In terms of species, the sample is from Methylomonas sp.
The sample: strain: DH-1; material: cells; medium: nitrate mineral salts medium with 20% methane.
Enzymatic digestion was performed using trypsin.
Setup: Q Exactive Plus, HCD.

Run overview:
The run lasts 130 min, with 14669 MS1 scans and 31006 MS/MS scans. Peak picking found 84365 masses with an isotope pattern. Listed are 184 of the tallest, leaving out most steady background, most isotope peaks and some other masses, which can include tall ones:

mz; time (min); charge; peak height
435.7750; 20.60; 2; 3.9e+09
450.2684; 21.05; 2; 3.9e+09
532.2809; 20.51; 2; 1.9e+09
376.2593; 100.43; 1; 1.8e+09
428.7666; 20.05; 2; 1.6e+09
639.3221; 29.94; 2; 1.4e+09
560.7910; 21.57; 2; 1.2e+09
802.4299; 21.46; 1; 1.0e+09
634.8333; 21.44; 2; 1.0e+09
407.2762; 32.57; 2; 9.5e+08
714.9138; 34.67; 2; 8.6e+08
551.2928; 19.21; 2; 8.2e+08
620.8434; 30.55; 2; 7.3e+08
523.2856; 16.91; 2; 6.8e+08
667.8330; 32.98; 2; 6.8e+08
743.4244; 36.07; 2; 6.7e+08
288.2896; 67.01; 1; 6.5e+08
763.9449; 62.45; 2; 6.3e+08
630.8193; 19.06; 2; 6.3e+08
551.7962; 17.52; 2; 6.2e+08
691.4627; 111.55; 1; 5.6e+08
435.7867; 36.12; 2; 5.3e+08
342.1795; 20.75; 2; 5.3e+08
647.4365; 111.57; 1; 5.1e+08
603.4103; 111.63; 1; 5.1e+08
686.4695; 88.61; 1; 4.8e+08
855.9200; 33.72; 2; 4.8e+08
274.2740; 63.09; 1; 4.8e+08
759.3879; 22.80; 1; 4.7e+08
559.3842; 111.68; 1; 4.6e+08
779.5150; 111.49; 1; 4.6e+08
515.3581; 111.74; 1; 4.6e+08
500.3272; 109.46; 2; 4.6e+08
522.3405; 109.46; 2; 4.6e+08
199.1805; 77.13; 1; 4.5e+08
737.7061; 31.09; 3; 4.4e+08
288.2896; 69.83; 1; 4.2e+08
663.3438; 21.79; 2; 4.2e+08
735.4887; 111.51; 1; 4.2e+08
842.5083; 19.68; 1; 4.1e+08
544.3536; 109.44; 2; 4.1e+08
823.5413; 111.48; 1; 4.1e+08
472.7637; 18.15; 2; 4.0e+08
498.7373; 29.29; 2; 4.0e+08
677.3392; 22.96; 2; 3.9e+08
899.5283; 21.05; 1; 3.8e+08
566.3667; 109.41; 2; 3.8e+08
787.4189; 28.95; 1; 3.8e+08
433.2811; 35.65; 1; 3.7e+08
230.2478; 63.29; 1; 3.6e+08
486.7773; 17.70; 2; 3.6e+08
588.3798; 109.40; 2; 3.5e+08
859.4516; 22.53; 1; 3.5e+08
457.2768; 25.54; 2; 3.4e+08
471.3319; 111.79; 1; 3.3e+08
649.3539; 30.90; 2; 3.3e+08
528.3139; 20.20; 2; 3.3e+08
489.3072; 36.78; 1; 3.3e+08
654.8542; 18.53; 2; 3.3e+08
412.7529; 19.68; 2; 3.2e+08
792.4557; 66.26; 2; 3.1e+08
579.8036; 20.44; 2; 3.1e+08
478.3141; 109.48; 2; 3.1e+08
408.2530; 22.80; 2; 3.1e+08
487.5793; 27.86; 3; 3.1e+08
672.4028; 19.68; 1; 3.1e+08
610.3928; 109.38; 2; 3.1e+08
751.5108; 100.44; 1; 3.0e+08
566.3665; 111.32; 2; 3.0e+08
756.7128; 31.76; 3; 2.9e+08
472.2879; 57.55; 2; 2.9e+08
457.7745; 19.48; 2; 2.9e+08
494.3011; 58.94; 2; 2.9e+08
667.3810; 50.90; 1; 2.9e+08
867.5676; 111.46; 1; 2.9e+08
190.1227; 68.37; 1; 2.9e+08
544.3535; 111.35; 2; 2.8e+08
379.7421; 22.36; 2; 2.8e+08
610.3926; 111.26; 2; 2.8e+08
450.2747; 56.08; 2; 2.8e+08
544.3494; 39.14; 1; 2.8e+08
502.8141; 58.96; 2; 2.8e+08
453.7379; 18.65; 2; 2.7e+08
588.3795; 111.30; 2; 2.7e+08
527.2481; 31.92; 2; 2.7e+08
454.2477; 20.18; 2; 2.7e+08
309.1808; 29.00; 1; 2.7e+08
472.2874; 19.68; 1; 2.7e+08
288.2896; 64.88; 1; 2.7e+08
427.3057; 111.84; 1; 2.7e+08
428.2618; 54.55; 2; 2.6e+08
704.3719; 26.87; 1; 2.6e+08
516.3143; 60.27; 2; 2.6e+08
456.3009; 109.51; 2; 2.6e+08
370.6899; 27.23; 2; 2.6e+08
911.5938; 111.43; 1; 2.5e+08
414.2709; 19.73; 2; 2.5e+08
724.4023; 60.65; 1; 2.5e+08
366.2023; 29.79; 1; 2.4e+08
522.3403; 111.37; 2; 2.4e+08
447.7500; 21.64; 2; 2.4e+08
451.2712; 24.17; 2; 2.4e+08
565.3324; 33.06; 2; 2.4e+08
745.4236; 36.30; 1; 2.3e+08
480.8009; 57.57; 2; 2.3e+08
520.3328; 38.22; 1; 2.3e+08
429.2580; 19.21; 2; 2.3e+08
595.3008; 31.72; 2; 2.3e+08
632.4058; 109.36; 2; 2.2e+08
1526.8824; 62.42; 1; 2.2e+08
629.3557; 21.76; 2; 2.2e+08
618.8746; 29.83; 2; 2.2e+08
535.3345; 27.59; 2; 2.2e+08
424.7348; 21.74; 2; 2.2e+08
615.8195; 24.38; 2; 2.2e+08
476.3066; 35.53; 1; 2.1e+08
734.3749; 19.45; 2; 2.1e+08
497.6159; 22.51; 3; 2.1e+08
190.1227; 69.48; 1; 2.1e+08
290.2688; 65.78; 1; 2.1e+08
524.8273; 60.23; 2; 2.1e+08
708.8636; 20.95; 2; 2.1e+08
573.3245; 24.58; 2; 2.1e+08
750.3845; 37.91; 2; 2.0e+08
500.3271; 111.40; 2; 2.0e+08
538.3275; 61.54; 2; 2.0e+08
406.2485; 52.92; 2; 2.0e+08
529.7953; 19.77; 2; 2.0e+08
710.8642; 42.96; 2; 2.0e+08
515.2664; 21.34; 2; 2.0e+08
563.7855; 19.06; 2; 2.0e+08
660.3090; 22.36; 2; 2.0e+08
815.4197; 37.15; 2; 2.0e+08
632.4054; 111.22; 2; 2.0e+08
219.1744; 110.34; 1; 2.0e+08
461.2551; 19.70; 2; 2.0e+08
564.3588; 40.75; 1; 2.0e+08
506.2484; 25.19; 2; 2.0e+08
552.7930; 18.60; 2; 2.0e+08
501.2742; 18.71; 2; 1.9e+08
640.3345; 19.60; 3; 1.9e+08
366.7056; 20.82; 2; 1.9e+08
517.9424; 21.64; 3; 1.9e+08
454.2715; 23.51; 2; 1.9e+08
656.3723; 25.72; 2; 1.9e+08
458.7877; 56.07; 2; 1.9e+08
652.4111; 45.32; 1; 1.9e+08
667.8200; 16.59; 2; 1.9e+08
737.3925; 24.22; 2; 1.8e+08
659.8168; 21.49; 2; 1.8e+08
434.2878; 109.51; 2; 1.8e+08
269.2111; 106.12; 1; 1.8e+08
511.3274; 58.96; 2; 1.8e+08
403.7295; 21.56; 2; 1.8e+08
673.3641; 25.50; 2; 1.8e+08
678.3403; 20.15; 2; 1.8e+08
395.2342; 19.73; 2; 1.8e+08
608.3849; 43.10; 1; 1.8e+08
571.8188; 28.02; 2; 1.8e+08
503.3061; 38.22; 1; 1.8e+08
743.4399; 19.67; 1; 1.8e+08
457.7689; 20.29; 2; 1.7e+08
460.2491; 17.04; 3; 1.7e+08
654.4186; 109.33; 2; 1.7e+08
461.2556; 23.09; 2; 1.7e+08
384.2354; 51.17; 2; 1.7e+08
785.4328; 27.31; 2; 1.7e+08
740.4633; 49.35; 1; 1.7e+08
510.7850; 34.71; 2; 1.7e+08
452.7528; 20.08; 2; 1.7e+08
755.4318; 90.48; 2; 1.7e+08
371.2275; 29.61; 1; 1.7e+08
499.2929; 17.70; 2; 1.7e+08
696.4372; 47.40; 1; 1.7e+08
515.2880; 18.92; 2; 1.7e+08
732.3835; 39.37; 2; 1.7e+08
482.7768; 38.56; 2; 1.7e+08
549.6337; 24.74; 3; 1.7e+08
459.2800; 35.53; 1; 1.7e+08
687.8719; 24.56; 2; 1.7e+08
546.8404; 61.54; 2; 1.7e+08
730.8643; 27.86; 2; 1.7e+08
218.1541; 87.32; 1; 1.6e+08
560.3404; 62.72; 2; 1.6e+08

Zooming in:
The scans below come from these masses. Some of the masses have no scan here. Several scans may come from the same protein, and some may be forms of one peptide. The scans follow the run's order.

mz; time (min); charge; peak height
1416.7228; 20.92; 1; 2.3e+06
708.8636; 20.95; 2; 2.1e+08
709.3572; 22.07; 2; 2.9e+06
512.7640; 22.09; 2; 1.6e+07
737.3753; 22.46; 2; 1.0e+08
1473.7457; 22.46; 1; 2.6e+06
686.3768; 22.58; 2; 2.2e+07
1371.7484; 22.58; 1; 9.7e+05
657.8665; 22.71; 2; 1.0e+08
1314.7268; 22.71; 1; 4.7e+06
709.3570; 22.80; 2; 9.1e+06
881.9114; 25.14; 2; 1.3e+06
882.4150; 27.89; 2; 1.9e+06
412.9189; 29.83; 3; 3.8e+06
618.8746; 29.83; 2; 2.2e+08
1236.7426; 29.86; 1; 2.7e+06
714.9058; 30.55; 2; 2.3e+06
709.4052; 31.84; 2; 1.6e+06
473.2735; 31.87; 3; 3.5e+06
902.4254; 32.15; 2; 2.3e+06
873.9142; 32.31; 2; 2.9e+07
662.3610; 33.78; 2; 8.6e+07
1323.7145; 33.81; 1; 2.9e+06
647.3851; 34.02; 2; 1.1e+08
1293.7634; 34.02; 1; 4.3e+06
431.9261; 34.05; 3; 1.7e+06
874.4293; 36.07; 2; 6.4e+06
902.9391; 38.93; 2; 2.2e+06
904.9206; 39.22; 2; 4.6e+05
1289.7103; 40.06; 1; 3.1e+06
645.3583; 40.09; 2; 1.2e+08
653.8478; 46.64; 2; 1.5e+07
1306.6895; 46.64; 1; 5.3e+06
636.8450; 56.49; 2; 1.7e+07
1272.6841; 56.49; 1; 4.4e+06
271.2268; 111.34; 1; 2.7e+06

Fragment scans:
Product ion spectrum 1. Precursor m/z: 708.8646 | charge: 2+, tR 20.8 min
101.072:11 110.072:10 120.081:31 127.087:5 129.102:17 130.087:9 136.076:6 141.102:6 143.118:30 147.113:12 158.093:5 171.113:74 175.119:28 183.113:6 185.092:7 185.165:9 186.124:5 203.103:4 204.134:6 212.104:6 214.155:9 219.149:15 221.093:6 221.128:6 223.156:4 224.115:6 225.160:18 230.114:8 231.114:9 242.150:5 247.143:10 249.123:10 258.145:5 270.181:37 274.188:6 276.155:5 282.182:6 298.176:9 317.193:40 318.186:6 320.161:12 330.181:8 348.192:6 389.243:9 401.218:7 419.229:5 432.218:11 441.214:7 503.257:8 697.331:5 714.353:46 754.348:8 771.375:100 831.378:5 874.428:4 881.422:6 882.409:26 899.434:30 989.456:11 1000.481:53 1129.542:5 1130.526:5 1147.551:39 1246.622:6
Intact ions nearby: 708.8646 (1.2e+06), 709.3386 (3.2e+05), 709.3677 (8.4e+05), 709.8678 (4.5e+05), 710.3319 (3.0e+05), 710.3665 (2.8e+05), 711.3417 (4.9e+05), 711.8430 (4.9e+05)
Ion assignments: 175.119 (y1), 317.193 (y3), 432.218 (y4), 503.257 (y5), 714.353 (y7), 771.375 (y8), 899.434 (y9), 1000.481 (y10), 1147.551 (y11), 1246.622 (y12), 171.113 (b2), 270.181 (b3), 158.093 (y1-NH3), 697.331 (y7-NH3), 754.348 (y8-NH3), 881.422 (y9-H2O), 882.409 (y9-NH3), 441.214 (y9-H2O^2), 1129.542 (y11-H2O), 1130.526 (y11-NH3), 143.118 (a2), 212.104 (PN internal), 219.149 (VF-CO internal), 221.128 (FT-CO internal), 230.114 (TQ internal), 231.114 (FT-H2O internal), 247.143 (VF internal), 249.123 (FT internal), 330.181 (VFT-H2O internal), 348.192 (VFT internal), 419.229 (AVFT internal), 101.072 (Q immonium), 120.081 (F immonium)
Candidate sequences:
  VAVFTQGPNADAAR - firm

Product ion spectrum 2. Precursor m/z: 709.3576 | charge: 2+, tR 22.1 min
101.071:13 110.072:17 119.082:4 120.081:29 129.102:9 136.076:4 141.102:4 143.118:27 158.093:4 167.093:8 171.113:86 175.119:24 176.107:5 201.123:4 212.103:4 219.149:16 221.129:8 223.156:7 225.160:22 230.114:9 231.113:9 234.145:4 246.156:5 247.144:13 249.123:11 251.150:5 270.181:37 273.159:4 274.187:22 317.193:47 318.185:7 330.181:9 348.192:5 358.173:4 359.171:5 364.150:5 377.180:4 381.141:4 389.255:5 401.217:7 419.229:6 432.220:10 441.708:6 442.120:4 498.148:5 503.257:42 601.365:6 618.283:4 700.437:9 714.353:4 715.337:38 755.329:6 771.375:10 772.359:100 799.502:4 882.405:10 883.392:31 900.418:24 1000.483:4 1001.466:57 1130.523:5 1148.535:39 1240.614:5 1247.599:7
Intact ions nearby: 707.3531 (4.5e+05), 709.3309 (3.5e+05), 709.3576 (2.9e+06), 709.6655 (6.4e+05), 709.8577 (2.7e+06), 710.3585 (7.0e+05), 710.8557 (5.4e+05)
Compared with scan 1, this peptide measures about 0.99 Da heavier. Shared peaks include that scan's b2, b3, y1, y3, y4 and y5. Shifted by that mass: scan 1's y7 to 715.337, y8 to 772.359, y9 to 900.418, y10 to 1001.466, y11 to 1148.535.
Ion assignments: 175.119 (y1), 246.156 (y2), 317.193 (y3), 432.220 (y4), 503.257 (y5), 618.283 (y6), 715.337 (y7), 358.173 (y7^2), 772.359 (y8), 900.418 (y9), 1001.466 (y10), 1148.535 (y11), 1247.599 (y12), 171.113 (b2), 270.181 (b3), 158.093 (y1-NH3), 755.329 (y8-NH3), 882.405 (y9-H2O), 883.392 (y9-NH3), 441.708 (y9-H2O^2), 1130.523 (y11-H2O), 143.118 (a2), 212.103 (TQ-H2O internal), 219.149 (VF-CO internal), 221.129 (FT-CO internal), 230.114 (TQ internal), 231.113 (FT-H2O internal), 247.144 (VF internal), 249.123 (FT internal), 330.181 (VFT-H2O internal), 348.192 (VFT internal), 359.171 (FTQ-H2O internal), 377.180 (FTQ internal), 419.229 (AVFT internal), 101.071 (Q immonium), 120.081 (F immonium)
Candidate sequences:
  VAVFTQGPN(+0.98)ADAAR - firm

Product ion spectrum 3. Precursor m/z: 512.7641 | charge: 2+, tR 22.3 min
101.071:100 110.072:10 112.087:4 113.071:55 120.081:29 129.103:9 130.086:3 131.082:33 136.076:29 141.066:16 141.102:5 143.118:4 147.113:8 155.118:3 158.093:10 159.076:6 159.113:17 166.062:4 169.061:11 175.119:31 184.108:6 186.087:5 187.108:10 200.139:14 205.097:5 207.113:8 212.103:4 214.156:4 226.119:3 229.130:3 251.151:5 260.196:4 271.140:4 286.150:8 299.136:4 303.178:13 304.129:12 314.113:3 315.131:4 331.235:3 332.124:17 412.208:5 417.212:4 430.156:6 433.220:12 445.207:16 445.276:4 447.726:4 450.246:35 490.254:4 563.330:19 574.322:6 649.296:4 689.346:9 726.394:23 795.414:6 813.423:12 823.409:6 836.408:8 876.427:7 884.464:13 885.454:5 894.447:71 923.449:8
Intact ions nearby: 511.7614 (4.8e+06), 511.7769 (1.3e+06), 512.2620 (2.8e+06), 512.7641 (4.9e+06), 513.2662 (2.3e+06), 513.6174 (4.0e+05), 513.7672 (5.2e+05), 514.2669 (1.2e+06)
Ion assignments: 147.113 (y1), 260.196 (y2), 331.235 (y3), 445.276 (y4), 574.322 (y5), 689.346 (y6), 836.408 (y7), 923.449 (y8), 187.108 (b2), 129.103 (y1-H2O), 130.086 (y1-NH3), 159.113 (a2), 120.081 (F immonium)
Candidate sequences:
  VSFDENALK selected as M+2 - good

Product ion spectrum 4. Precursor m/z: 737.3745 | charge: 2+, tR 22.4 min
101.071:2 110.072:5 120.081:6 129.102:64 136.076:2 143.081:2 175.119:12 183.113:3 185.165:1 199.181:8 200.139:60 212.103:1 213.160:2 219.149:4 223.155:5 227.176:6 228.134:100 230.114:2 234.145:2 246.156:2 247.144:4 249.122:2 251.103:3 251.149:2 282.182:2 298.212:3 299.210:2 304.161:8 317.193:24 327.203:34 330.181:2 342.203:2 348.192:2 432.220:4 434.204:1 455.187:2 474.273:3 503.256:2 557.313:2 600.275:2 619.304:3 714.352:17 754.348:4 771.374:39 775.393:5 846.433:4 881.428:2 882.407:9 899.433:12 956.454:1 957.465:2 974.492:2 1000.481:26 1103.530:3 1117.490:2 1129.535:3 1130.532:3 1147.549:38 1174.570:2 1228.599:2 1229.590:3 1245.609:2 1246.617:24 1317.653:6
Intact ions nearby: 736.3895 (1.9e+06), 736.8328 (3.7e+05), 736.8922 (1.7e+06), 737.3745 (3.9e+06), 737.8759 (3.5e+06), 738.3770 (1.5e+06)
Compared with scan 1, the neutral mass is about 57.02 Da heavier. Shared peaks include that scan's y4, y5, y7, y8, y9, y10, y11 and y12. Shifted by that mass: that scan's b2 to 228.134, b3 to 327.203.
Ion assignments: 175.119 (y1), 246.156 (y2), 317.193 (y3), 432.220 (y4), 503.256 (y5), 714.352 (y7), 771.374 (y8), 899.433 (y9), 1000.481 (y10), 1147.549 (y11), 1246.617 (y12), 1317.653 (y13), 228.134 (b2), 327.203 (b3), 474.273 (b4), 1228.599 (b12), 600.275 (y6-NH3), 754.348 (y8-NH3), 881.428 (y9-H2O), 882.407 (y9-NH3), 1129.535 (y11-H2O), 1130.532 (y11-NH3), 1229.590 (y12-NH3), 557.313 (b5-H2O), 129.102 (a1), 200.139 (a2), 299.210 (a3), 143.081 (AA internal), 212.103 (PN internal), 219.149 (VF-CO internal), 230.114 (TQ internal), 247.144 (VF internal), 249.122 (FT internal), 330.181 (VFT-H2O internal), 348.192 (VFT internal), 434.204 (FTQG internal), 101.071 (Q immonium), 120.081 (F immonium)
Candidate sequences:
  (+57.02)-VAVFTQGPNADAAR - good

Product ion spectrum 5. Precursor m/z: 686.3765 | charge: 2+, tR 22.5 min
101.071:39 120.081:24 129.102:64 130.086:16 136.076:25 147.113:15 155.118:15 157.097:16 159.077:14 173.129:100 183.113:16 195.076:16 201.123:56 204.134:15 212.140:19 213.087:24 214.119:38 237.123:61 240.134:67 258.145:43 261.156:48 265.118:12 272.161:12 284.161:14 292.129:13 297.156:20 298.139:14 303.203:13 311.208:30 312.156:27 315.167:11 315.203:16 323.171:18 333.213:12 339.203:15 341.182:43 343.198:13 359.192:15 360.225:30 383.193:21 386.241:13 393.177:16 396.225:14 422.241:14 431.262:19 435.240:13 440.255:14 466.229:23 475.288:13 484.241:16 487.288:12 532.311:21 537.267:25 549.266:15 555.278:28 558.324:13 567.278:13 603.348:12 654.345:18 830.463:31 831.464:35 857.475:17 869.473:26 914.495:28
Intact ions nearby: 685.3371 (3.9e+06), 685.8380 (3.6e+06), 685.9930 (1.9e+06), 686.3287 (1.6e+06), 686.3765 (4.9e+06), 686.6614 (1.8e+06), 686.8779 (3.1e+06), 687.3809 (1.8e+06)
Ion assignments: 261.156 (y2), 360.225 (y3), 431.262 (y4), 532.311 (y5), 603.348 (y6), 914.495 (y9), 157.097 (b2), 258.145 (b3), 343.198 (y3-NH3), 240.134 (b3-H2O), 339.203 (b4-H2O), 440.255 (b5-H2O), 129.102 (a2), 272.161 (VAT internal), 312.156 (PDV internal), 359.192 (GTVT internal), 383.193 (PDVA internal), 484.241 (PDVAT internal), 555.278 (PDVATA internal)
Candidate sequences:
  VGTVTPDVATAVKN - firm

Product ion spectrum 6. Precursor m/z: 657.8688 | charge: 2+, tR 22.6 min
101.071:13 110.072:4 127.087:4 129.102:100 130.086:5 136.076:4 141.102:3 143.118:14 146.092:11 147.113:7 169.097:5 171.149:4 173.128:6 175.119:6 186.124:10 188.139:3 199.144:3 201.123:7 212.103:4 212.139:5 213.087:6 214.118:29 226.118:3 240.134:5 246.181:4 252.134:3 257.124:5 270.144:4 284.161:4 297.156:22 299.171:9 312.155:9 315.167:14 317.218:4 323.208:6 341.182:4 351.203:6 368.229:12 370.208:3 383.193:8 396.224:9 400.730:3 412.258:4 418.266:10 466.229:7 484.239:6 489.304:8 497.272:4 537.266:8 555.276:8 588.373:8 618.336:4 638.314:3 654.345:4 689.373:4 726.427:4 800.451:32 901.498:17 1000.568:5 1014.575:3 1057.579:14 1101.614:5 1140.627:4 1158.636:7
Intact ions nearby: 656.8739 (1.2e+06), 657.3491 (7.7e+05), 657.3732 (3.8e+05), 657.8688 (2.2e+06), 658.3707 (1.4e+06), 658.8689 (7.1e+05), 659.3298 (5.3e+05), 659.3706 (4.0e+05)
Ion assignments: 147.113 (y1), 246.181 (y2), 317.218 (y3), 418.266 (y4), 489.304 (y5), 588.373 (y6), 800.451 (y8), 400.730 (y8^2), 901.498 (y9), 1000.568 (y10), 1101.614 (y11), 1158.636 (y12), 214.118 (b2), 315.167 (b3), 130.086 (y1-NH3), 1140.627 (y12-H2O), 297.156 (b3-H2O), 396.224 (b4-H2O), 497.272 (b5-H2O), 129.102 (a1), 186.124 (a2), 173.128 (TV-CO internal), 201.123 (TV internal), 213.087 (PD internal), 312.155 (PDV internal), 383.193 (PDVA internal), 484.239 (PDVAT internal), 555.276 (PDVATA internal)
Candidate sequences:
  (+57.02)-VGTVTPDVATAVK - good

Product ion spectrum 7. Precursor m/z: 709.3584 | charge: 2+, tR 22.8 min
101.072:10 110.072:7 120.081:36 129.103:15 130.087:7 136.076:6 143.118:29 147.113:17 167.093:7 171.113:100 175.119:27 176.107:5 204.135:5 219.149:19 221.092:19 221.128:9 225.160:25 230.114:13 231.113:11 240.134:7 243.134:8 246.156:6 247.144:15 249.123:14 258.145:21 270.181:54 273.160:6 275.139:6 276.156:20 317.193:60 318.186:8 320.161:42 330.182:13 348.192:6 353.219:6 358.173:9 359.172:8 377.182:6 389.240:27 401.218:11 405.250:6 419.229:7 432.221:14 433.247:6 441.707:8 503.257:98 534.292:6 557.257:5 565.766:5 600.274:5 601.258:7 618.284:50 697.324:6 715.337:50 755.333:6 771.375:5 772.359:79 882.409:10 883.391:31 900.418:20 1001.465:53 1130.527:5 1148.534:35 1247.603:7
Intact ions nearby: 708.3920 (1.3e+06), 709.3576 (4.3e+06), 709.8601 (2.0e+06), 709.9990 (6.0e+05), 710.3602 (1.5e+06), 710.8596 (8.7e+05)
The same precursor as scan 2. Shared peaks include scan 2's y6, y7, y7^2, y8, y9, y10, y11 and y12.
Ion assignments: 175.119 (y1), 246.156 (y2), 317.193 (y3), 432.221 (y4), 503.257 (y5), 618.284 (y6), 715.337 (y7), 358.173 (y7^2), 772.359 (y8), 900.418 (y9), 1001.465 (y10), 1148.534 (y11), 1247.603 (y12), 171.113 (b2), 270.181 (b3), 600.274 (y6-H2O), 601.258 (y6-NH3), 697.324 (y7-H2O), 755.333 (y8-NH3), 882.409 (y9-H2O), 883.391 (y9-NH3), 441.707 (y9-H2O^2), 1130.527 (y11-H2O), 565.766 (y11-H2O^2), 143.118 (a2), 219.149 (VF-CO internal), 221.128 (FT-CO internal), 230.114 (TQ internal), 231.113 (FT-H2O internal), 247.144 (VF internal), 249.123 (FT internal), 330.182 (VFT-H2O internal), 348.192 (VFT internal), 359.172 (FTQ-H2O internal), 377.182 (FTQ internal), 419.229 (AVFT internal), 101.072 (Q immonium), 120.081 (F immonium)
Candidate sequences:
  VAVFTQGPN(+0.98)ADAAR - firm

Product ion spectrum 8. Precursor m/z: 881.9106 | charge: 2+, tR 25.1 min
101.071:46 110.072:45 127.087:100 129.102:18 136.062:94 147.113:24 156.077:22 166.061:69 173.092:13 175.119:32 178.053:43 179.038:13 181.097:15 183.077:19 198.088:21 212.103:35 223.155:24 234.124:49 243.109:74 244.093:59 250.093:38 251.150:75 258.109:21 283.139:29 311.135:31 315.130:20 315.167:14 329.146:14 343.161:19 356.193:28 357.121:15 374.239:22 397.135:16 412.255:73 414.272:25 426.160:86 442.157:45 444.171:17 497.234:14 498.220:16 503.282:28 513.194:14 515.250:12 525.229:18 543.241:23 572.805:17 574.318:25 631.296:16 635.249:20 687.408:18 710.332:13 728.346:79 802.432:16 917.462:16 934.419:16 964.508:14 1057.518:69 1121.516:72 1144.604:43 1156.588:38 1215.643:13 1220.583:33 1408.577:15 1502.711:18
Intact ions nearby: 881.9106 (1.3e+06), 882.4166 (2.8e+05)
Ion assignments: 147.113 (y1), 374.239 (y3), 503.282 (y4), 574.318 (y5), 687.408 (y6), 802.432 (y7), 917.462 (y8), 1121.516 (y10), 1220.583 (y11), 258.109 (b3), 329.146 (b4), 444.171 (b5), 543.241 (b6), 129.102 (y1-H2O), 1057.518 (y10-CH4SO), 1156.588 (y11-CH4SO), 183.077 (b2-H2O), 311.135 (b4-H2O), 426.160 (b5-H2O), 525.229 (b6-H2O), 173.092 (a2), 515.250 (a6), 244.093 (GAD internal), 315.130 (AGAD internal), 343.161 (GADV internal), 101.071 (Q immonium)
Candidate sequences:
  EAGADVVGM(+15.99)DDLAEQVK - firm

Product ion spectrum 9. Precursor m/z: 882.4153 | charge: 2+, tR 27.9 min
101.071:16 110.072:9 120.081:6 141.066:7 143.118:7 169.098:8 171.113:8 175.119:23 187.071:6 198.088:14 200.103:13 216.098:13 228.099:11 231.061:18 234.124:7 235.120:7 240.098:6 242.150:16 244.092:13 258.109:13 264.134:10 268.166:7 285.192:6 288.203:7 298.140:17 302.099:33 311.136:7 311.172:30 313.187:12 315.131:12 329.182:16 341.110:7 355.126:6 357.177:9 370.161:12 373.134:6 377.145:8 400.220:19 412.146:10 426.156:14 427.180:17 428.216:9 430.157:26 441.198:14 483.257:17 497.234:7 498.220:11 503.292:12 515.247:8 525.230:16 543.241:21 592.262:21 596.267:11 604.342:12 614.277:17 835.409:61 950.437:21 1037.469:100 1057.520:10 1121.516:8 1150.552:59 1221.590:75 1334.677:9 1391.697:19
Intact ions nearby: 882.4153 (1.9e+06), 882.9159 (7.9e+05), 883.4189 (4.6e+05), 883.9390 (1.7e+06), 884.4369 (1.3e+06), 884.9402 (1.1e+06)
Ion assignments: 503.292 (y4), 1121.516 (y10), 258.109 (b3), 543.241 (b6), 1057.520 (y10-CH4SO), 240.098 (b3-H2O), 311.136 (b4-H2O), 426.156 (b5-H2O), 525.230 (b6-H2O), 515.247 (a6), 101.071 (Q immonium)
Candidate sequences:
  EAGADVVGM(+15.99)DDLAEQVK selected as M+1 - fair

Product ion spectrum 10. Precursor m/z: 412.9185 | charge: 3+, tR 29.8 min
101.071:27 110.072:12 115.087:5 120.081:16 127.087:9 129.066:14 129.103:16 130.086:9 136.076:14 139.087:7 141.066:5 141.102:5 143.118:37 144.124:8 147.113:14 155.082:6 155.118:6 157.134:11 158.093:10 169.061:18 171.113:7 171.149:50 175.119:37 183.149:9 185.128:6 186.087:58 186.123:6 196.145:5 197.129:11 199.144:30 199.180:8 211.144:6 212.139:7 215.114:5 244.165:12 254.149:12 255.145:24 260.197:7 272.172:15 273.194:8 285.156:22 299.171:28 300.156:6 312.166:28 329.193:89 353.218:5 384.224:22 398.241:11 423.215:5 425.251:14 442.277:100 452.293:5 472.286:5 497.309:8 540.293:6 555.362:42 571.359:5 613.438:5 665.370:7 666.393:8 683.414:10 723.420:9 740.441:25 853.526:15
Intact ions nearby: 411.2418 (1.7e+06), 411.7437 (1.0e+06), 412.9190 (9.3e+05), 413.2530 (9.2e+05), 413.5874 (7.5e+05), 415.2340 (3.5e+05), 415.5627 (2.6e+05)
Ion assignments: 175.119 (y1), 272.172 (y2), 329.193 (y3), 442.277 (y4), 555.362 (y5), 683.414 (y6), 740.441 (y7), 853.526 (y8), 199.144 (b2), 384.224 (b4), 497.309 (b5), 158.093 (y1-NH3), 255.145 (y2-NH3), 312.166 (y3-NH3), 425.251 (y4-NH3), 666.393 (y6-NH3), 723.420 (y7-NH3), 171.149 (a2), 127.087 (GP-CO internal), 143.118 (LG-CO internal), 155.082 (GP internal), 171.113 (LG internal), 186.087 (GQ internal), 285.156 (VGQ internal), 299.171 (GQL internal), 398.241 (VGQL internal), 101.071 (Q immonium)
Candidate sequences:
  VVGQLGQILGPR - firm

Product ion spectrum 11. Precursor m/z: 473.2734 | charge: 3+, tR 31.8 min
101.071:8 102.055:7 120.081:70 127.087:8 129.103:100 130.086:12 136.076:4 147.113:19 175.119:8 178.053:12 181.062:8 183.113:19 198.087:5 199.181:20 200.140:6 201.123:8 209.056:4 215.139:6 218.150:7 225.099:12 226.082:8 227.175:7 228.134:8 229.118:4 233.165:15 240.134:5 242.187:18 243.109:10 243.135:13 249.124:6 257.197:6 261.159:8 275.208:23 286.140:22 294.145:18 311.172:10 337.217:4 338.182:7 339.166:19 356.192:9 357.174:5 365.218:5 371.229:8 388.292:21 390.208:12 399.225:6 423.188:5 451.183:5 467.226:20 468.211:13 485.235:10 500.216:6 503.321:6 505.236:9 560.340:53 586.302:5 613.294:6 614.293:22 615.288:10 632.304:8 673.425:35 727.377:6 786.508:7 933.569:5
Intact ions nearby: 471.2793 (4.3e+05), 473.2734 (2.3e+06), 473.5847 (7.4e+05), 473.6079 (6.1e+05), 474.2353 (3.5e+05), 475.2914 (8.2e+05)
Ion assignments: 147.113 (y1), 275.208 (y2), 388.292 (y3), 503.321 (y4), 560.340 (y5), 673.425 (y6), 337.217 (y6^2), 786.508 (y7), 933.569 (y8), 243.109 (b2), 356.192 (b3), 485.235 (b4), 632.304 (b5), 129.103 (y1-H2O), 130.086 (y1-NH3), 257.197 (y2-H2O), 225.099 (b2-H2O), 226.082 (b2-NH3), 338.182 (b3-H2O), 339.166 (b3-NH3), 467.226 (b4-H2O), 468.211 (b4-NH3), 614.293 (b5-H2O), 727.377 (b6-H2O), 101.071 (a1), 199.181 (LI-CO internal), 200.140 (NL-CO internal), 201.123 (DL-CO internal), 215.139 (LE-CO internal), 227.175 (LI internal), 228.134 (NL internal), 229.118 (DL internal), 233.165 (FL-CO internal), 242.187 (LK internal), 243.135 (LE internal), 261.159 (FL internal), 286.140 (IGD internal), 357.174 (NLE internal), 399.225 (LIGD internal), 102.055 (E immonium), 120.081 (F immonium)
Candidate sequences:
  QNLEFLIGDLKK - firm

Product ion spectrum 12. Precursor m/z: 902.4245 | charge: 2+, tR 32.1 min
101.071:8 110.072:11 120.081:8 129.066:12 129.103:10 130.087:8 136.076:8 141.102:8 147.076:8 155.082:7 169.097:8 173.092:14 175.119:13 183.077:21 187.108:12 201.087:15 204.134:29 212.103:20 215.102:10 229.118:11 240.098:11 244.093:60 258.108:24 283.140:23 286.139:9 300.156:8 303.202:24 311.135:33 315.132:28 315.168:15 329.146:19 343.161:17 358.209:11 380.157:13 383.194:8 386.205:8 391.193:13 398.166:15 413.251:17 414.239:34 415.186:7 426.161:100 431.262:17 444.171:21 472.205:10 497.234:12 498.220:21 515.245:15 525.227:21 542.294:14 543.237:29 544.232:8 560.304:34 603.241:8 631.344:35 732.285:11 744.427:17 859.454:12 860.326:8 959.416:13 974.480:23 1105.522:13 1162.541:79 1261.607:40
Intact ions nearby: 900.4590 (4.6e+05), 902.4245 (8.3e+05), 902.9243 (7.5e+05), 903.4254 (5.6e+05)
Ion assignments: none
Candidate sequences: unassigned

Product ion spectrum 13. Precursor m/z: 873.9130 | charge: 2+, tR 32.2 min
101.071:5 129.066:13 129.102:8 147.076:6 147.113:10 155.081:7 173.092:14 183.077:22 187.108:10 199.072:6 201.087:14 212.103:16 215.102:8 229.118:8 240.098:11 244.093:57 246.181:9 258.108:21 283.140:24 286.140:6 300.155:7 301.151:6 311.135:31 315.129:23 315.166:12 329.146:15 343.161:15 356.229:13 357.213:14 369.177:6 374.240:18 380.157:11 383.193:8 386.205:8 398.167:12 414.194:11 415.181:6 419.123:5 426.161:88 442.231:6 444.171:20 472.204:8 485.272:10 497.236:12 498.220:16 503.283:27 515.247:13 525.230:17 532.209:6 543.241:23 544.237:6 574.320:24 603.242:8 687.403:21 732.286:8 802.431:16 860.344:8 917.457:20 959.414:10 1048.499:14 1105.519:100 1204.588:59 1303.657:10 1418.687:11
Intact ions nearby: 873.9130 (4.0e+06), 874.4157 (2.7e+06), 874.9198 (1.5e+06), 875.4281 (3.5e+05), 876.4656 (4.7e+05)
Compared with scan 8, this peptide measures about 16.00 Da lighter. Recurring here: that scan's b6, y1, y3, y4, y5, y6, y7 and y8. Moved by the same mass: scan 8's y10 to 1105.519, y11 to 1204.588.
Ion assignments: 147.113 (y1), 246.181 (y2), 374.240 (y3), 503.283 (y4), 574.320 (y5), 687.403 (y6), 802.431 (y7), 917.457 (y8), 1048.499 (y9), 1105.519 (y10), 1204.588 (y11), 1303.657 (y12), 1418.687 (y13), 201.087 (b2), 258.108 (b3), 329.146 (b4), 444.171 (b5), 543.241 (b6), 129.102 (y1-H2O), 356.229 (y3-H2O), 357.213 (y3-NH3), 485.272 (y4-H2O), 183.077 (b2-H2O), 240.098 (b3-H2O), 311.135 (b4-H2O), 426.161 (b5-H2O), 525.230 (b6-H2O), 173.092 (a2), 301.151 (a4), 515.247 (a6), 129.066 (AG internal), 187.108 (DV-CO internal), 215.102 (DV internal), 229.118 (DL internal), 244.093 (GAD internal), 286.140 (ADV internal), 300.155 (DLA internal), 315.129 (AGAD internal), 343.161 (GADV internal), 415.181 (DDLA internal), 419.123 (GMDD internal), 442.231 (LAEQ internal), 101.071 (Q immonium)
Candidate sequences:
  EAGADVVGMDDLAEQVK - firm

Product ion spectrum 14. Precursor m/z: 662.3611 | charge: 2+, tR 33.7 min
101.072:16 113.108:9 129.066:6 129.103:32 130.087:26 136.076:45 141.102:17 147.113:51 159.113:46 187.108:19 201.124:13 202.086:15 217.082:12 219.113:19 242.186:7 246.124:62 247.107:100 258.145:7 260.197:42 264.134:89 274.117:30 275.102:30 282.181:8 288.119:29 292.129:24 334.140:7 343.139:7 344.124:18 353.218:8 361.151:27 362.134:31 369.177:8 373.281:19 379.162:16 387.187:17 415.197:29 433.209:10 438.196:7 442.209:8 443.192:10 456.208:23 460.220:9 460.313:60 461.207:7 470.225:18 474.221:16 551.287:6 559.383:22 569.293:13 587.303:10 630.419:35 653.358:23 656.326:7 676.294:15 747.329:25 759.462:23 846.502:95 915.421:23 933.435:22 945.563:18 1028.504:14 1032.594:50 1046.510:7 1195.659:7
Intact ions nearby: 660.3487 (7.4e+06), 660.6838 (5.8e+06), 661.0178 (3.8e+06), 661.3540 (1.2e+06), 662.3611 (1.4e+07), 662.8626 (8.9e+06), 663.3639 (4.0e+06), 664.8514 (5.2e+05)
Ion assignments: 147.113 (y1), 260.197 (y2), 373.281 (y3), 460.313 (y4), 559.383 (y5), 630.419 (y6), 759.462 (y7), 846.502 (y8), 945.563 (y9), 1032.594 (y10), 1195.659 (y11), 292.129 (b2), 379.162 (b3), 129.103 (y1-H2O), 130.087 (y1-NH3), 242.186 (y2-H2O), 274.117 (b2-H2O), 275.102 (b2-NH3), 361.151 (b3-H2O), 362.134 (b3-NH3), 460.220 (b4-H2O), 461.207 (b4-NH3), 676.294 (b6-H2O), 747.329 (b7-H2O), 933.435 (b9-H2O), 1046.510 (b10-H2O), 101.072 (a1), 264.134 (a2), 653.358 (parent-H2O^2), 159.113 (SV-CO internal), 187.108 (SV internal), 201.124 (SL internal), 217.082 (SE internal), 258.145 (AVS internal), 288.119 (SEA internal), 387.187 (VSEA internal), 136.076 (Y immonium)
Candidate sequences:
  QYSVSEAVSLLK - firm

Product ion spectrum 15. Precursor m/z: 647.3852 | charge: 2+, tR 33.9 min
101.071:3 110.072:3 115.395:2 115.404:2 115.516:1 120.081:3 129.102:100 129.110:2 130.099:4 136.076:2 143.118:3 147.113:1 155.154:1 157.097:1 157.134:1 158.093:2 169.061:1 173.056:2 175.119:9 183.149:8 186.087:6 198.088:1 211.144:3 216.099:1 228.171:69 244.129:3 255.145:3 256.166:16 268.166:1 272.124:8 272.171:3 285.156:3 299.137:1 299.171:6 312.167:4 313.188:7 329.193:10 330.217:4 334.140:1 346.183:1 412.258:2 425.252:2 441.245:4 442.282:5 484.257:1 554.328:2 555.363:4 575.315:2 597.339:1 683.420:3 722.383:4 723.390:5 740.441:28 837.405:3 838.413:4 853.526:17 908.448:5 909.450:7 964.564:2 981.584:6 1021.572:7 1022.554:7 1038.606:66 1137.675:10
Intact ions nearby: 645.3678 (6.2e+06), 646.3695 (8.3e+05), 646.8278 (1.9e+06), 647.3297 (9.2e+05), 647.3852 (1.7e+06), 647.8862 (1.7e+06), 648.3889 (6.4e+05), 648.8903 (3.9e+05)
Against scan 10, this peptide measures about 57.02 Da heavier. Recurring here: scan 10's y1, y2, y3, y4, y5, y6, y7 and y8. Shifted by that mass: that scan's b2 to 256.166, b4 to 441.245, b5 to 554.328.
Ion assignments: 175.119 (y1), 272.171 (y2), 329.193 (y3), 442.282 (y4), 555.363 (y5), 683.420 (y6), 740.441 (y7), 853.526 (y8), 981.584 (y9), 1038.606 (y10), 1137.675 (y11), 157.097 (b1), 256.166 (b2), 313.188 (b3), 441.245 (b4), 554.328 (b5), 158.093 (y1-NH3), 255.145 (y2-NH3), 312.167 (y3-NH3), 425.252 (y4-NH3), 964.564 (y9-NH3), 1021.572 (y10-NH3), 722.383 (b7-NH3), 129.102 (a1), 228.171 (a2), 186.087 (GQ internal), 268.166 (LGP internal), 285.156 (VGQ internal), 299.171 (GQL internal), 412.258 (LGQI internal), 101.071 (Q immonium)
Candidate sequences:
  (+57.02)-VVGQLGQILGPR - good

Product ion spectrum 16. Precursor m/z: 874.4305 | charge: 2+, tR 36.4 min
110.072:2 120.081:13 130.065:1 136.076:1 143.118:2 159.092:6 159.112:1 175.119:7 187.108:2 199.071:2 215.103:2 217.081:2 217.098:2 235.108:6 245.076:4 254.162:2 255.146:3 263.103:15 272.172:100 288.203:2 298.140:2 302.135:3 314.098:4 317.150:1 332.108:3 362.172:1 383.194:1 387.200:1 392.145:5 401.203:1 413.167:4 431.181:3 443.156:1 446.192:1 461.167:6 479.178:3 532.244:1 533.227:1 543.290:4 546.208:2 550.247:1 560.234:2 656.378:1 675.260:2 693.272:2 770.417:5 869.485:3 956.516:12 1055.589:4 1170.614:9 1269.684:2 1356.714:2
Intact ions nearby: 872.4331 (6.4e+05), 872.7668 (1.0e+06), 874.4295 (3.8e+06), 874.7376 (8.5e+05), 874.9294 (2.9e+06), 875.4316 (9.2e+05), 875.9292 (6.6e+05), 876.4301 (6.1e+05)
Ion assignments: 175.119 (y1), 272.172 (y2), 387.200 (y3), 543.290 (y5), 656.378 (y6), 770.417 (y7), 869.485 (y8), 956.516 (y9), 1055.589 (y10), 1170.614 (y11), 1269.684 (y12), 1356.714 (y13), 263.103 (b2), 392.145 (b3), 479.178 (b4), 693.272 (b6), 254.162 (y2-H2O), 255.146 (y2-NH3), 461.167 (b4-H2O), 560.234 (b5-H2O), 675.260 (b6-H2O), 235.108 (a2), 159.112 (SV-CO internal), 187.108 (SV internal), 199.071 (ES-H2O internal), 215.103 (VD internal), 217.081 (ES internal), 245.076 (DE internal), 302.135 (SVD internal), 314.098 (DES-H2O internal), 332.108 (DES internal), 401.203 (SVDV internal), 431.181 (DESV internal), 120.081 (F immonium)
Candidate sequences:
  FDESVDVSVNLGVDPR - firm

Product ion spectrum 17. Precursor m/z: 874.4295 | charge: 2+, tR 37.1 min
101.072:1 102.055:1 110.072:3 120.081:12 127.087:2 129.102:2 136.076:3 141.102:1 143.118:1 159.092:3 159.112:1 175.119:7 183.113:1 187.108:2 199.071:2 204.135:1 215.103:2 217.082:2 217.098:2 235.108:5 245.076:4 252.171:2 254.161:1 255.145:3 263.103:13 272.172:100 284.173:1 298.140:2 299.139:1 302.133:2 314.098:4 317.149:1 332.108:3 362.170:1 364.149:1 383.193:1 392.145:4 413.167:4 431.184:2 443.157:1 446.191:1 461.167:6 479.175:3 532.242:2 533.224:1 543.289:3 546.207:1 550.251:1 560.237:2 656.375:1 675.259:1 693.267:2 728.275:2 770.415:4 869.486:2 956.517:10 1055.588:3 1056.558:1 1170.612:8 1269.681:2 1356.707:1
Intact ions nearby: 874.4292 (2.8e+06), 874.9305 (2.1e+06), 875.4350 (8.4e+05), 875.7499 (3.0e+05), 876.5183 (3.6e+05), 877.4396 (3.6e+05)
The same precursor as scan 16. Shared peaks include scan 16's y6, y7, y8, y9, y10, y11, y12 and y13.
Ion assignments: 175.119 (y1), 272.172 (y2), 543.289 (y5), 656.375 (y6), 770.415 (y7), 869.486 (y8), 956.517 (y9), 1055.588 (y10), 1170.612 (y11), 1269.681 (y12), 1356.707 (y13), 263.103 (b2), 392.145 (b3), 479.175 (b4), 693.267 (b6), 254.161 (y2-H2O), 255.145 (y2-NH3), 461.167 (b4-H2O), 560.237 (b5-H2O), 675.259 (b6-H2O), 235.108 (a2), 364.149 (a3), 159.112 (SV-CO internal), 187.108 (SV internal), 199.071 (ES-H2O internal), 215.103 (VD internal), 217.082 (ES internal), 245.076 (DE internal), 302.133 (SVD internal), 314.098 (DES-H2O internal), 332.108 (DES internal), 102.055 (E immonium), 120.081 (F immonium)
Candidate sequences:
  FDESVDVSVNLGVDPR - firm

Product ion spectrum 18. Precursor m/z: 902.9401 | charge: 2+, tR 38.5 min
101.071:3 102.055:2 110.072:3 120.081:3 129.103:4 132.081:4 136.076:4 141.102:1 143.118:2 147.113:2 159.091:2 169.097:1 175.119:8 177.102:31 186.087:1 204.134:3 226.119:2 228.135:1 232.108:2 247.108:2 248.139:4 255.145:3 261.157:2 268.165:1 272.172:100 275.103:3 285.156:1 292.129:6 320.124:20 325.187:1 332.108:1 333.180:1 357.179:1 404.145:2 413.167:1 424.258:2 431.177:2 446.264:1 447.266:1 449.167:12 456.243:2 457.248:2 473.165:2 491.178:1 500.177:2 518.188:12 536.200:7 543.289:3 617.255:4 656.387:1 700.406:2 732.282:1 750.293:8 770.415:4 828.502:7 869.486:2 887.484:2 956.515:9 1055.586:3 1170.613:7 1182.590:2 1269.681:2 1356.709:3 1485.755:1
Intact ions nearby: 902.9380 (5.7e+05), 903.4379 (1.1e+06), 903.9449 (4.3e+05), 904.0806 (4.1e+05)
Against scan 16, the neutral mass is about 57.02 Da heavier. Recurring here: scan 16's y5, y7, y8, y9, y10, y11, y12 and y13. Moved by the same mass: scan 16's b2 to 320.124, b3 to 449.167, b4 to 536.200, b6 to 750.293.
Ion assignments: 175.119 (y1), 272.172 (y2), 543.289 (y5), 770.415 (y7), 869.486 (y8), 956.515 (y9), 1055.586 (y10), 1170.613 (y11), 1269.681 (y12), 1356.709 (y13), 1485.755 (y14), 320.124 (b2), 449.167 (b3), 536.200 (b4), 750.293 (b6), 255.145 (y2-NH3), 518.188 (b4-H2O), 617.255 (b5-H2O), 732.282 (b6-H2O), 177.102 (a1), 292.129 (a2), 228.135 (NL internal), 285.156 (NLG internal), 332.108 (DES internal), 431.177 (DESV internal), 102.055 (E immonium), 120.081 (F immonium)
Candidate sequences:
  (+57.02)-FDESVDVSVNLGVDPR - fair

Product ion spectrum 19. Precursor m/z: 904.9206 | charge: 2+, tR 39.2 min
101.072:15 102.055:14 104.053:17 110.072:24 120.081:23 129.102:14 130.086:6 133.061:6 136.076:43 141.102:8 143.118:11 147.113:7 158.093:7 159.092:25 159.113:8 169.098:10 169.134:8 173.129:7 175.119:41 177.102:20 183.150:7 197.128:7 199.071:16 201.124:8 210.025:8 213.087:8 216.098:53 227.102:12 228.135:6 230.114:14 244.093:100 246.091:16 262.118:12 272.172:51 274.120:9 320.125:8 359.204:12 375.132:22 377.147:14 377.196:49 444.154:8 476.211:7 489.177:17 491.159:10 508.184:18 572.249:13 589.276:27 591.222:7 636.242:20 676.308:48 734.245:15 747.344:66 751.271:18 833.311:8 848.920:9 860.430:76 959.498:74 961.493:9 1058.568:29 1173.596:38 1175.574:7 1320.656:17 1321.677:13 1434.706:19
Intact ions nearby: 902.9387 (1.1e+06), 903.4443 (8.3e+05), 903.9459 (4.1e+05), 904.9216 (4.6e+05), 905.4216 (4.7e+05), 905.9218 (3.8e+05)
Ion assignments: 175.119 (y1), 377.196 (y3), 589.276 (y5), 676.308 (y6), 747.344 (y7), 860.430 (y8), 959.498 (y9), 1058.568 (y10), 1173.596 (y11), 1320.656 (y12), 1434.706 (y13), 244.093 (b2), 375.132 (b3), 489.177 (b4), 636.242 (b5), 751.271 (b6), 158.093 (y1-NH3), 572.249 (y5-NH3), 734.245 (b6-NH3), 833.311 (b7-NH3), 216.098 (a2), 213.087 (PD internal), 246.091 (MN internal), 262.118 (NF internal), 377.147 (NFD internal), 476.211 (NFDV internal), 508.184 (MNFD internal), 102.055 (E immonium), 104.053 (M immonium), 120.081 (F immonium)
Candidate sequences:
  (+57.02)-GEMNFDVVIASPDAMR - fair
  GE(+57.02)MNFDVVIASPDAMR - speculative
Localization is not certain.

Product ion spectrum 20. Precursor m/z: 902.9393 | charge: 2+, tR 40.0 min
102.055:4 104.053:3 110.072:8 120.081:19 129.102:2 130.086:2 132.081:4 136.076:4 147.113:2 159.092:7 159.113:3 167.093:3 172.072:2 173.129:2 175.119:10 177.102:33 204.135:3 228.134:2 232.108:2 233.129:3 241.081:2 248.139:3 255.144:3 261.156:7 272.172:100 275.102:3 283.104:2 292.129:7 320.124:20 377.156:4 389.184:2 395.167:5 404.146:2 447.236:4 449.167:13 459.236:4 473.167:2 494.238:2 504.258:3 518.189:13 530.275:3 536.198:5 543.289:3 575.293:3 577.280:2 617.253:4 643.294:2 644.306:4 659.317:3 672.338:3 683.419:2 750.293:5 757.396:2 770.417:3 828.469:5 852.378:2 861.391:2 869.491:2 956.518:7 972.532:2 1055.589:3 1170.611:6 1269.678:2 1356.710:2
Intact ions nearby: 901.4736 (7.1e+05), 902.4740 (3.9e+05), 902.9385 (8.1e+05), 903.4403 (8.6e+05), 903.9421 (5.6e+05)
Against scan 16, this peptide measures about 57.02 Da heavier. The peaks in common include that scan's y5, y7, y8, y9, y10, y11, y12 and y13. Shifted by that mass: that scan's b2 to 320.124, b3 to 449.167, b4 to 536.198, b6 to 750.293.
Ion assignments: 175.119 (y1), 272.172 (y2), 543.289 (y5), 770.417 (y7), 869.491 (y8), 956.518 (y9), 1055.589 (y10), 1170.611 (y11), 1269.678 (y12), 1356.710 (y13), 320.124 (b2), 449.167 (b3), 536.198 (b4), 750.293 (b6), 255.144 (y2-NH3), 518.189 (b4-H2O), 617.253 (b5-H2O), 177.102 (a1), 292.129 (a2), 228.134 (NL internal), 102.055 (E immonium), 120.081 (F immonium)
Candidate sequences:
  (+57.02)-FDESVDVSVNLGVDPR - fair

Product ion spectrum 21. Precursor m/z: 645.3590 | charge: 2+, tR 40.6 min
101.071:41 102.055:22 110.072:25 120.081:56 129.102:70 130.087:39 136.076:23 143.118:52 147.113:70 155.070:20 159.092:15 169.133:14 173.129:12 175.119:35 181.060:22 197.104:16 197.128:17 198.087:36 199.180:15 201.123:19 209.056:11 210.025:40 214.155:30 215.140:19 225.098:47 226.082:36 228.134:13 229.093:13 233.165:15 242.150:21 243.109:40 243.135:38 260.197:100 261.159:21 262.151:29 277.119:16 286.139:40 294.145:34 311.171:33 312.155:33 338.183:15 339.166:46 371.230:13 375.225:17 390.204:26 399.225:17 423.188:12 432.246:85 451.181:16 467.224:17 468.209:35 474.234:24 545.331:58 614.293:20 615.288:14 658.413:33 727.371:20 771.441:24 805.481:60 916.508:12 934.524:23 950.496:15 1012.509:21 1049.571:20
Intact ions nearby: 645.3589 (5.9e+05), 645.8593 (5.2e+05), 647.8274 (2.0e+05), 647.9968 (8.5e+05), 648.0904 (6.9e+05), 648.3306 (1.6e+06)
Relative to scan 11, the neutral mass is about 128.09 Da lighter. Shared peaks include that scan's b2 and y1. Moved by the same mass: scan 11's y3 to 260.197 (y2 here), y4 to 375.225 (y3 here), y5 to 432.246 (y4 here), y6 to 545.331 (y5 here), y7 to 658.413 (y6 here).
Ion assignments: 147.113 (y1), 260.197 (y2), 375.225 (y3), 432.246 (y4), 545.331 (y5), 658.413 (y6), 805.481 (y7), 934.524 (y8), 243.109 (b2), 129.102 (y1-H2O), 130.087 (y1-NH3), 916.508 (y8-H2O), 225.098 (b2-H2O), 226.082 (b2-NH3), 338.183 (b3-H2O), 339.166 (b3-NH3), 467.224 (b4-H2O), 468.209 (b4-NH3), 614.293 (b5-H2O), 727.371 (b6-H2O), 1012.509 (b9-H2O), 101.071 (a1), 215.140 (LE-CO internal), 228.134 (NL internal), 233.165 (FL-CO internal), 243.135 (LE internal), 261.159 (FL internal), 277.119 (EF internal), 286.139 (IGD internal), 390.204 (LEF internal), 399.225 (LIGD internal), 102.055 (E immonium), 120.081 (F immonium)
Candidate sequences:
  QNLEFLIGDLK - firm

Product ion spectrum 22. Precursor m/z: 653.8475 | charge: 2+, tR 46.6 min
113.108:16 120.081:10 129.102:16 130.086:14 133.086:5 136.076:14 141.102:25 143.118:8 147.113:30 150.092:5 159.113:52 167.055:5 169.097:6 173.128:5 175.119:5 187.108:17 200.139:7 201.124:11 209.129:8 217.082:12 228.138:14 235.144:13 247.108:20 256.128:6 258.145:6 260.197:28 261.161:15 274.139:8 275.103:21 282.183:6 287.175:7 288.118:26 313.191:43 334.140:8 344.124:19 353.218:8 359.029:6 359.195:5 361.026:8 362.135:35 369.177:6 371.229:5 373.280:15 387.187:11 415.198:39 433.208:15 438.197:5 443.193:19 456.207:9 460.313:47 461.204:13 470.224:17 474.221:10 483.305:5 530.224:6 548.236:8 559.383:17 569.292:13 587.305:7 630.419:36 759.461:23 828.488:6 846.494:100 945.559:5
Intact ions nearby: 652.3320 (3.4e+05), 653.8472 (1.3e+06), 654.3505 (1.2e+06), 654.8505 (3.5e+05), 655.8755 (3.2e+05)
Against scan 14, the neutral mass is about 17.03 Da lighter. Recurring here: scan 14's y2, y3, y4, y5, y6, y7, y8 and y9. Moved by the same mass: that scan's b2 to 275.103, b3 to 362.135.
Ion assignments: 147.113 (y1), 260.197 (y2), 373.280 (y3), 460.313 (y4), 559.383 (y5), 630.419 (y6), 759.461 (y7), 846.494 (y8), 945.559 (y9), 275.103 (b2), 362.135 (b3), 461.204 (b4), 548.236 (b5), 129.102 (y1-H2O), 130.086 (y1-NH3), 371.229 (y7-H2O^2), 828.488 (y8-H2O), 344.124 (b3-H2O), 443.193 (b4-H2O), 530.224 (b5-H2O), 247.108 (a2), 334.140 (a3), 433.208 (a4), 159.113 (SV-CO internal), 169.097 (SV-H2O internal), 173.128 (SL-CO internal), 187.108 (SV internal), 201.124 (SL internal), 217.082 (SE internal), 256.128 (SVS-H2O internal), 258.145 (AVS internal), 274.139 (SVS internal), 288.118 (SEA internal), 387.187 (VSEA internal), 136.076 (Y immonium)
Candidate sequences:
  (-17.03)-QYSVSEAVSLLK - firm

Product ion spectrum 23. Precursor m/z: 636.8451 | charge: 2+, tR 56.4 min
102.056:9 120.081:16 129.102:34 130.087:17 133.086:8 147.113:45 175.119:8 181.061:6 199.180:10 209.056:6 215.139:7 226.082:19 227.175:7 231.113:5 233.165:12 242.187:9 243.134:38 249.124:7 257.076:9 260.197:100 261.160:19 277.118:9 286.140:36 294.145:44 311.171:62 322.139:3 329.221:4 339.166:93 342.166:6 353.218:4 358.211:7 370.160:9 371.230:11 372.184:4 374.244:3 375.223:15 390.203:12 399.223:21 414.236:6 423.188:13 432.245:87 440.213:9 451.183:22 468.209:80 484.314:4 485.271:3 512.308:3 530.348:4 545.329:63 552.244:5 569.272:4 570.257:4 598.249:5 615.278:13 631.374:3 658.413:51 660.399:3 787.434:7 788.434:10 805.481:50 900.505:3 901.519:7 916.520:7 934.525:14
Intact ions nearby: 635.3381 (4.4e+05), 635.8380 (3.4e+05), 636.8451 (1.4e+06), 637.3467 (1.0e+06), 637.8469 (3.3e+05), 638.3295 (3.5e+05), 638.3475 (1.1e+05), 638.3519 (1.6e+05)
Against scan 21, this peptide measures about 17.03 Da lighter. Shared peaks include scan 21's y1, y2, y3, y4, y5, y6, y7 and y8. Moved by the same mass: that scan's b2 to 226.082.
Ion assignments: 147.113 (y1), 260.197 (y2), 375.223 (y3), 432.245 (y4), 545.329 (y5), 658.413 (y6), 805.481 (y7), 934.525 (y8), 226.082 (b2), 339.166 (b3), 468.209 (b4), 615.278 (b5), 129.102 (y1-H2O), 130.087 (y1-NH3), 242.187 (y2-H2O), 414.236 (y4-H2O), 916.520 (y8-H2O), 209.056 (b2-NH3), 322.139 (b3-NH3), 451.183 (b4-NH3), 598.249 (b5-NH3), 311.171 (a3), 440.213 (a4), 199.180 (LI-CO internal), 215.139 (LE-CO internal), 227.175 (LI internal), 233.165 (FL-CO internal), 243.134 (LE internal), 249.124 (EF-CO internal), 261.160 (FL internal), 277.118 (EF internal), 286.140 (IGD internal), 374.244 (FLI internal), 390.203 (LEF internal), 399.223 (LIGD internal), 102.056 (E immonium), 120.081 (F immonium)
Candidate sequences:
  (-17.03)-QNLEFLIGDLK - firm

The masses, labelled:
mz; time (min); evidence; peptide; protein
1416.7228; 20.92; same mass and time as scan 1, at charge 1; VAVFTQGPNADAAR; rplA
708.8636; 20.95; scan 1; VAVFTQGPNADAAR; rplA
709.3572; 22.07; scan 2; VAVFTQGPN(+0.98)ADAAR; rplA
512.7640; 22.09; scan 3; VSFDENALK selected as M+2; rplA
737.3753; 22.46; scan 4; (+57.02)-VAVFTQGPNADAAR; rplA
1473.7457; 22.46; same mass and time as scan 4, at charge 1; (+57.02)-VAVFTQGPNADAAR; rplA
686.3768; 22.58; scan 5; VGTVTPDVATAVKN; rplA
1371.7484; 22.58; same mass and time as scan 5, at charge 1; VGTVTPDVATAVKN; rplA
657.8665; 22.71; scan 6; (+57.02)-VGTVTPDVATAVK; rplA
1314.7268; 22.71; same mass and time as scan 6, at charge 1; (+57.02)-VGTVTPDVATAVK; rplA
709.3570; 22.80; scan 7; VAVFTQGPN(+0.98)ADAAR; rplA
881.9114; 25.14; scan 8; EAGADVVGM(+15.99)DDLAEQVK; rplA
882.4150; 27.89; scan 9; EAGADVVGM(+15.99)DDLAEQVK selected as M+1 (uncertain); rplA, if the peptide is right
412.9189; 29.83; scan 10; VVGQLGQILGPR; rplA
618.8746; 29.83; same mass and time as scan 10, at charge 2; VVGQLGQILGPR; rplA
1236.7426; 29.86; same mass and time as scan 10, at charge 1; VVGQLGQILGPR; rplA
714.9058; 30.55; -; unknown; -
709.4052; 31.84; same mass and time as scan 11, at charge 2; QNLEFLIGDLKK; rplA
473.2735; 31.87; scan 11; QNLEFLIGDLKK; rplA
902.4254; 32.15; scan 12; unknown; -
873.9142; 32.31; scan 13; EAGADVVGMDDLAEQVK; rplA
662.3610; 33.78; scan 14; QYSVSEAVSLLK; rplA
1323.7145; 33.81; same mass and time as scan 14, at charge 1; QYSVSEAVSLLK; rplA
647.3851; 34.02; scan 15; (+57.02)-VVGQLGQILGPR; rplA
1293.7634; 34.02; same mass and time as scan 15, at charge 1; (+57.02)-VVGQLGQILGPR; rplA
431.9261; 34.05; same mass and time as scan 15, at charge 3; (+57.02)-VVGQLGQILGPR; rplA
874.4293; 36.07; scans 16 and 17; FDESVDVSVNLGVDPR; rplA
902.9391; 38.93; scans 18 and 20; (+57.02)-FDESVDVSVNLGVDPR (uncertain); rplA, if the peptide is right
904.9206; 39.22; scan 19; (+57.02)-GEMNFDVVIASPDAMR (uncertain); rplA, if the peptide is right
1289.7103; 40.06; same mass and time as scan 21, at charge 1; QNLEFLIGDLK; rplA
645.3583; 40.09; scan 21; QNLEFLIGDLK; rplA
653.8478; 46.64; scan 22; (-17.03)-QYSVSEAVSLLK; rplA
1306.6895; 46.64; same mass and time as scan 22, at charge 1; (-17.03)-QYSVSEAVSLLK; rplA
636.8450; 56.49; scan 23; (-17.03)-QNLEFLIGDLK; rplA
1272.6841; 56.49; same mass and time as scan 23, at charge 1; (-17.03)-QNLEFLIGDLK; rplA
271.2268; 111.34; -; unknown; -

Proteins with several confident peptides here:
- Scans 1, 2, 3, 4, 5, 6, 7, 8, 10, 11, 13, 14, 15, 16, 17, 21, 22 and 23: 10 peptides of Large ribosomal subunit protein uL1 (rplA, A0A177NTW7, Methylomonas koyamae). These scans cover residues 20-31, 38-53, 75-105, 123-134, 142-155 and 178-198 of its 231 residues. Scans 9, 18, 19 and 20 may belong here too.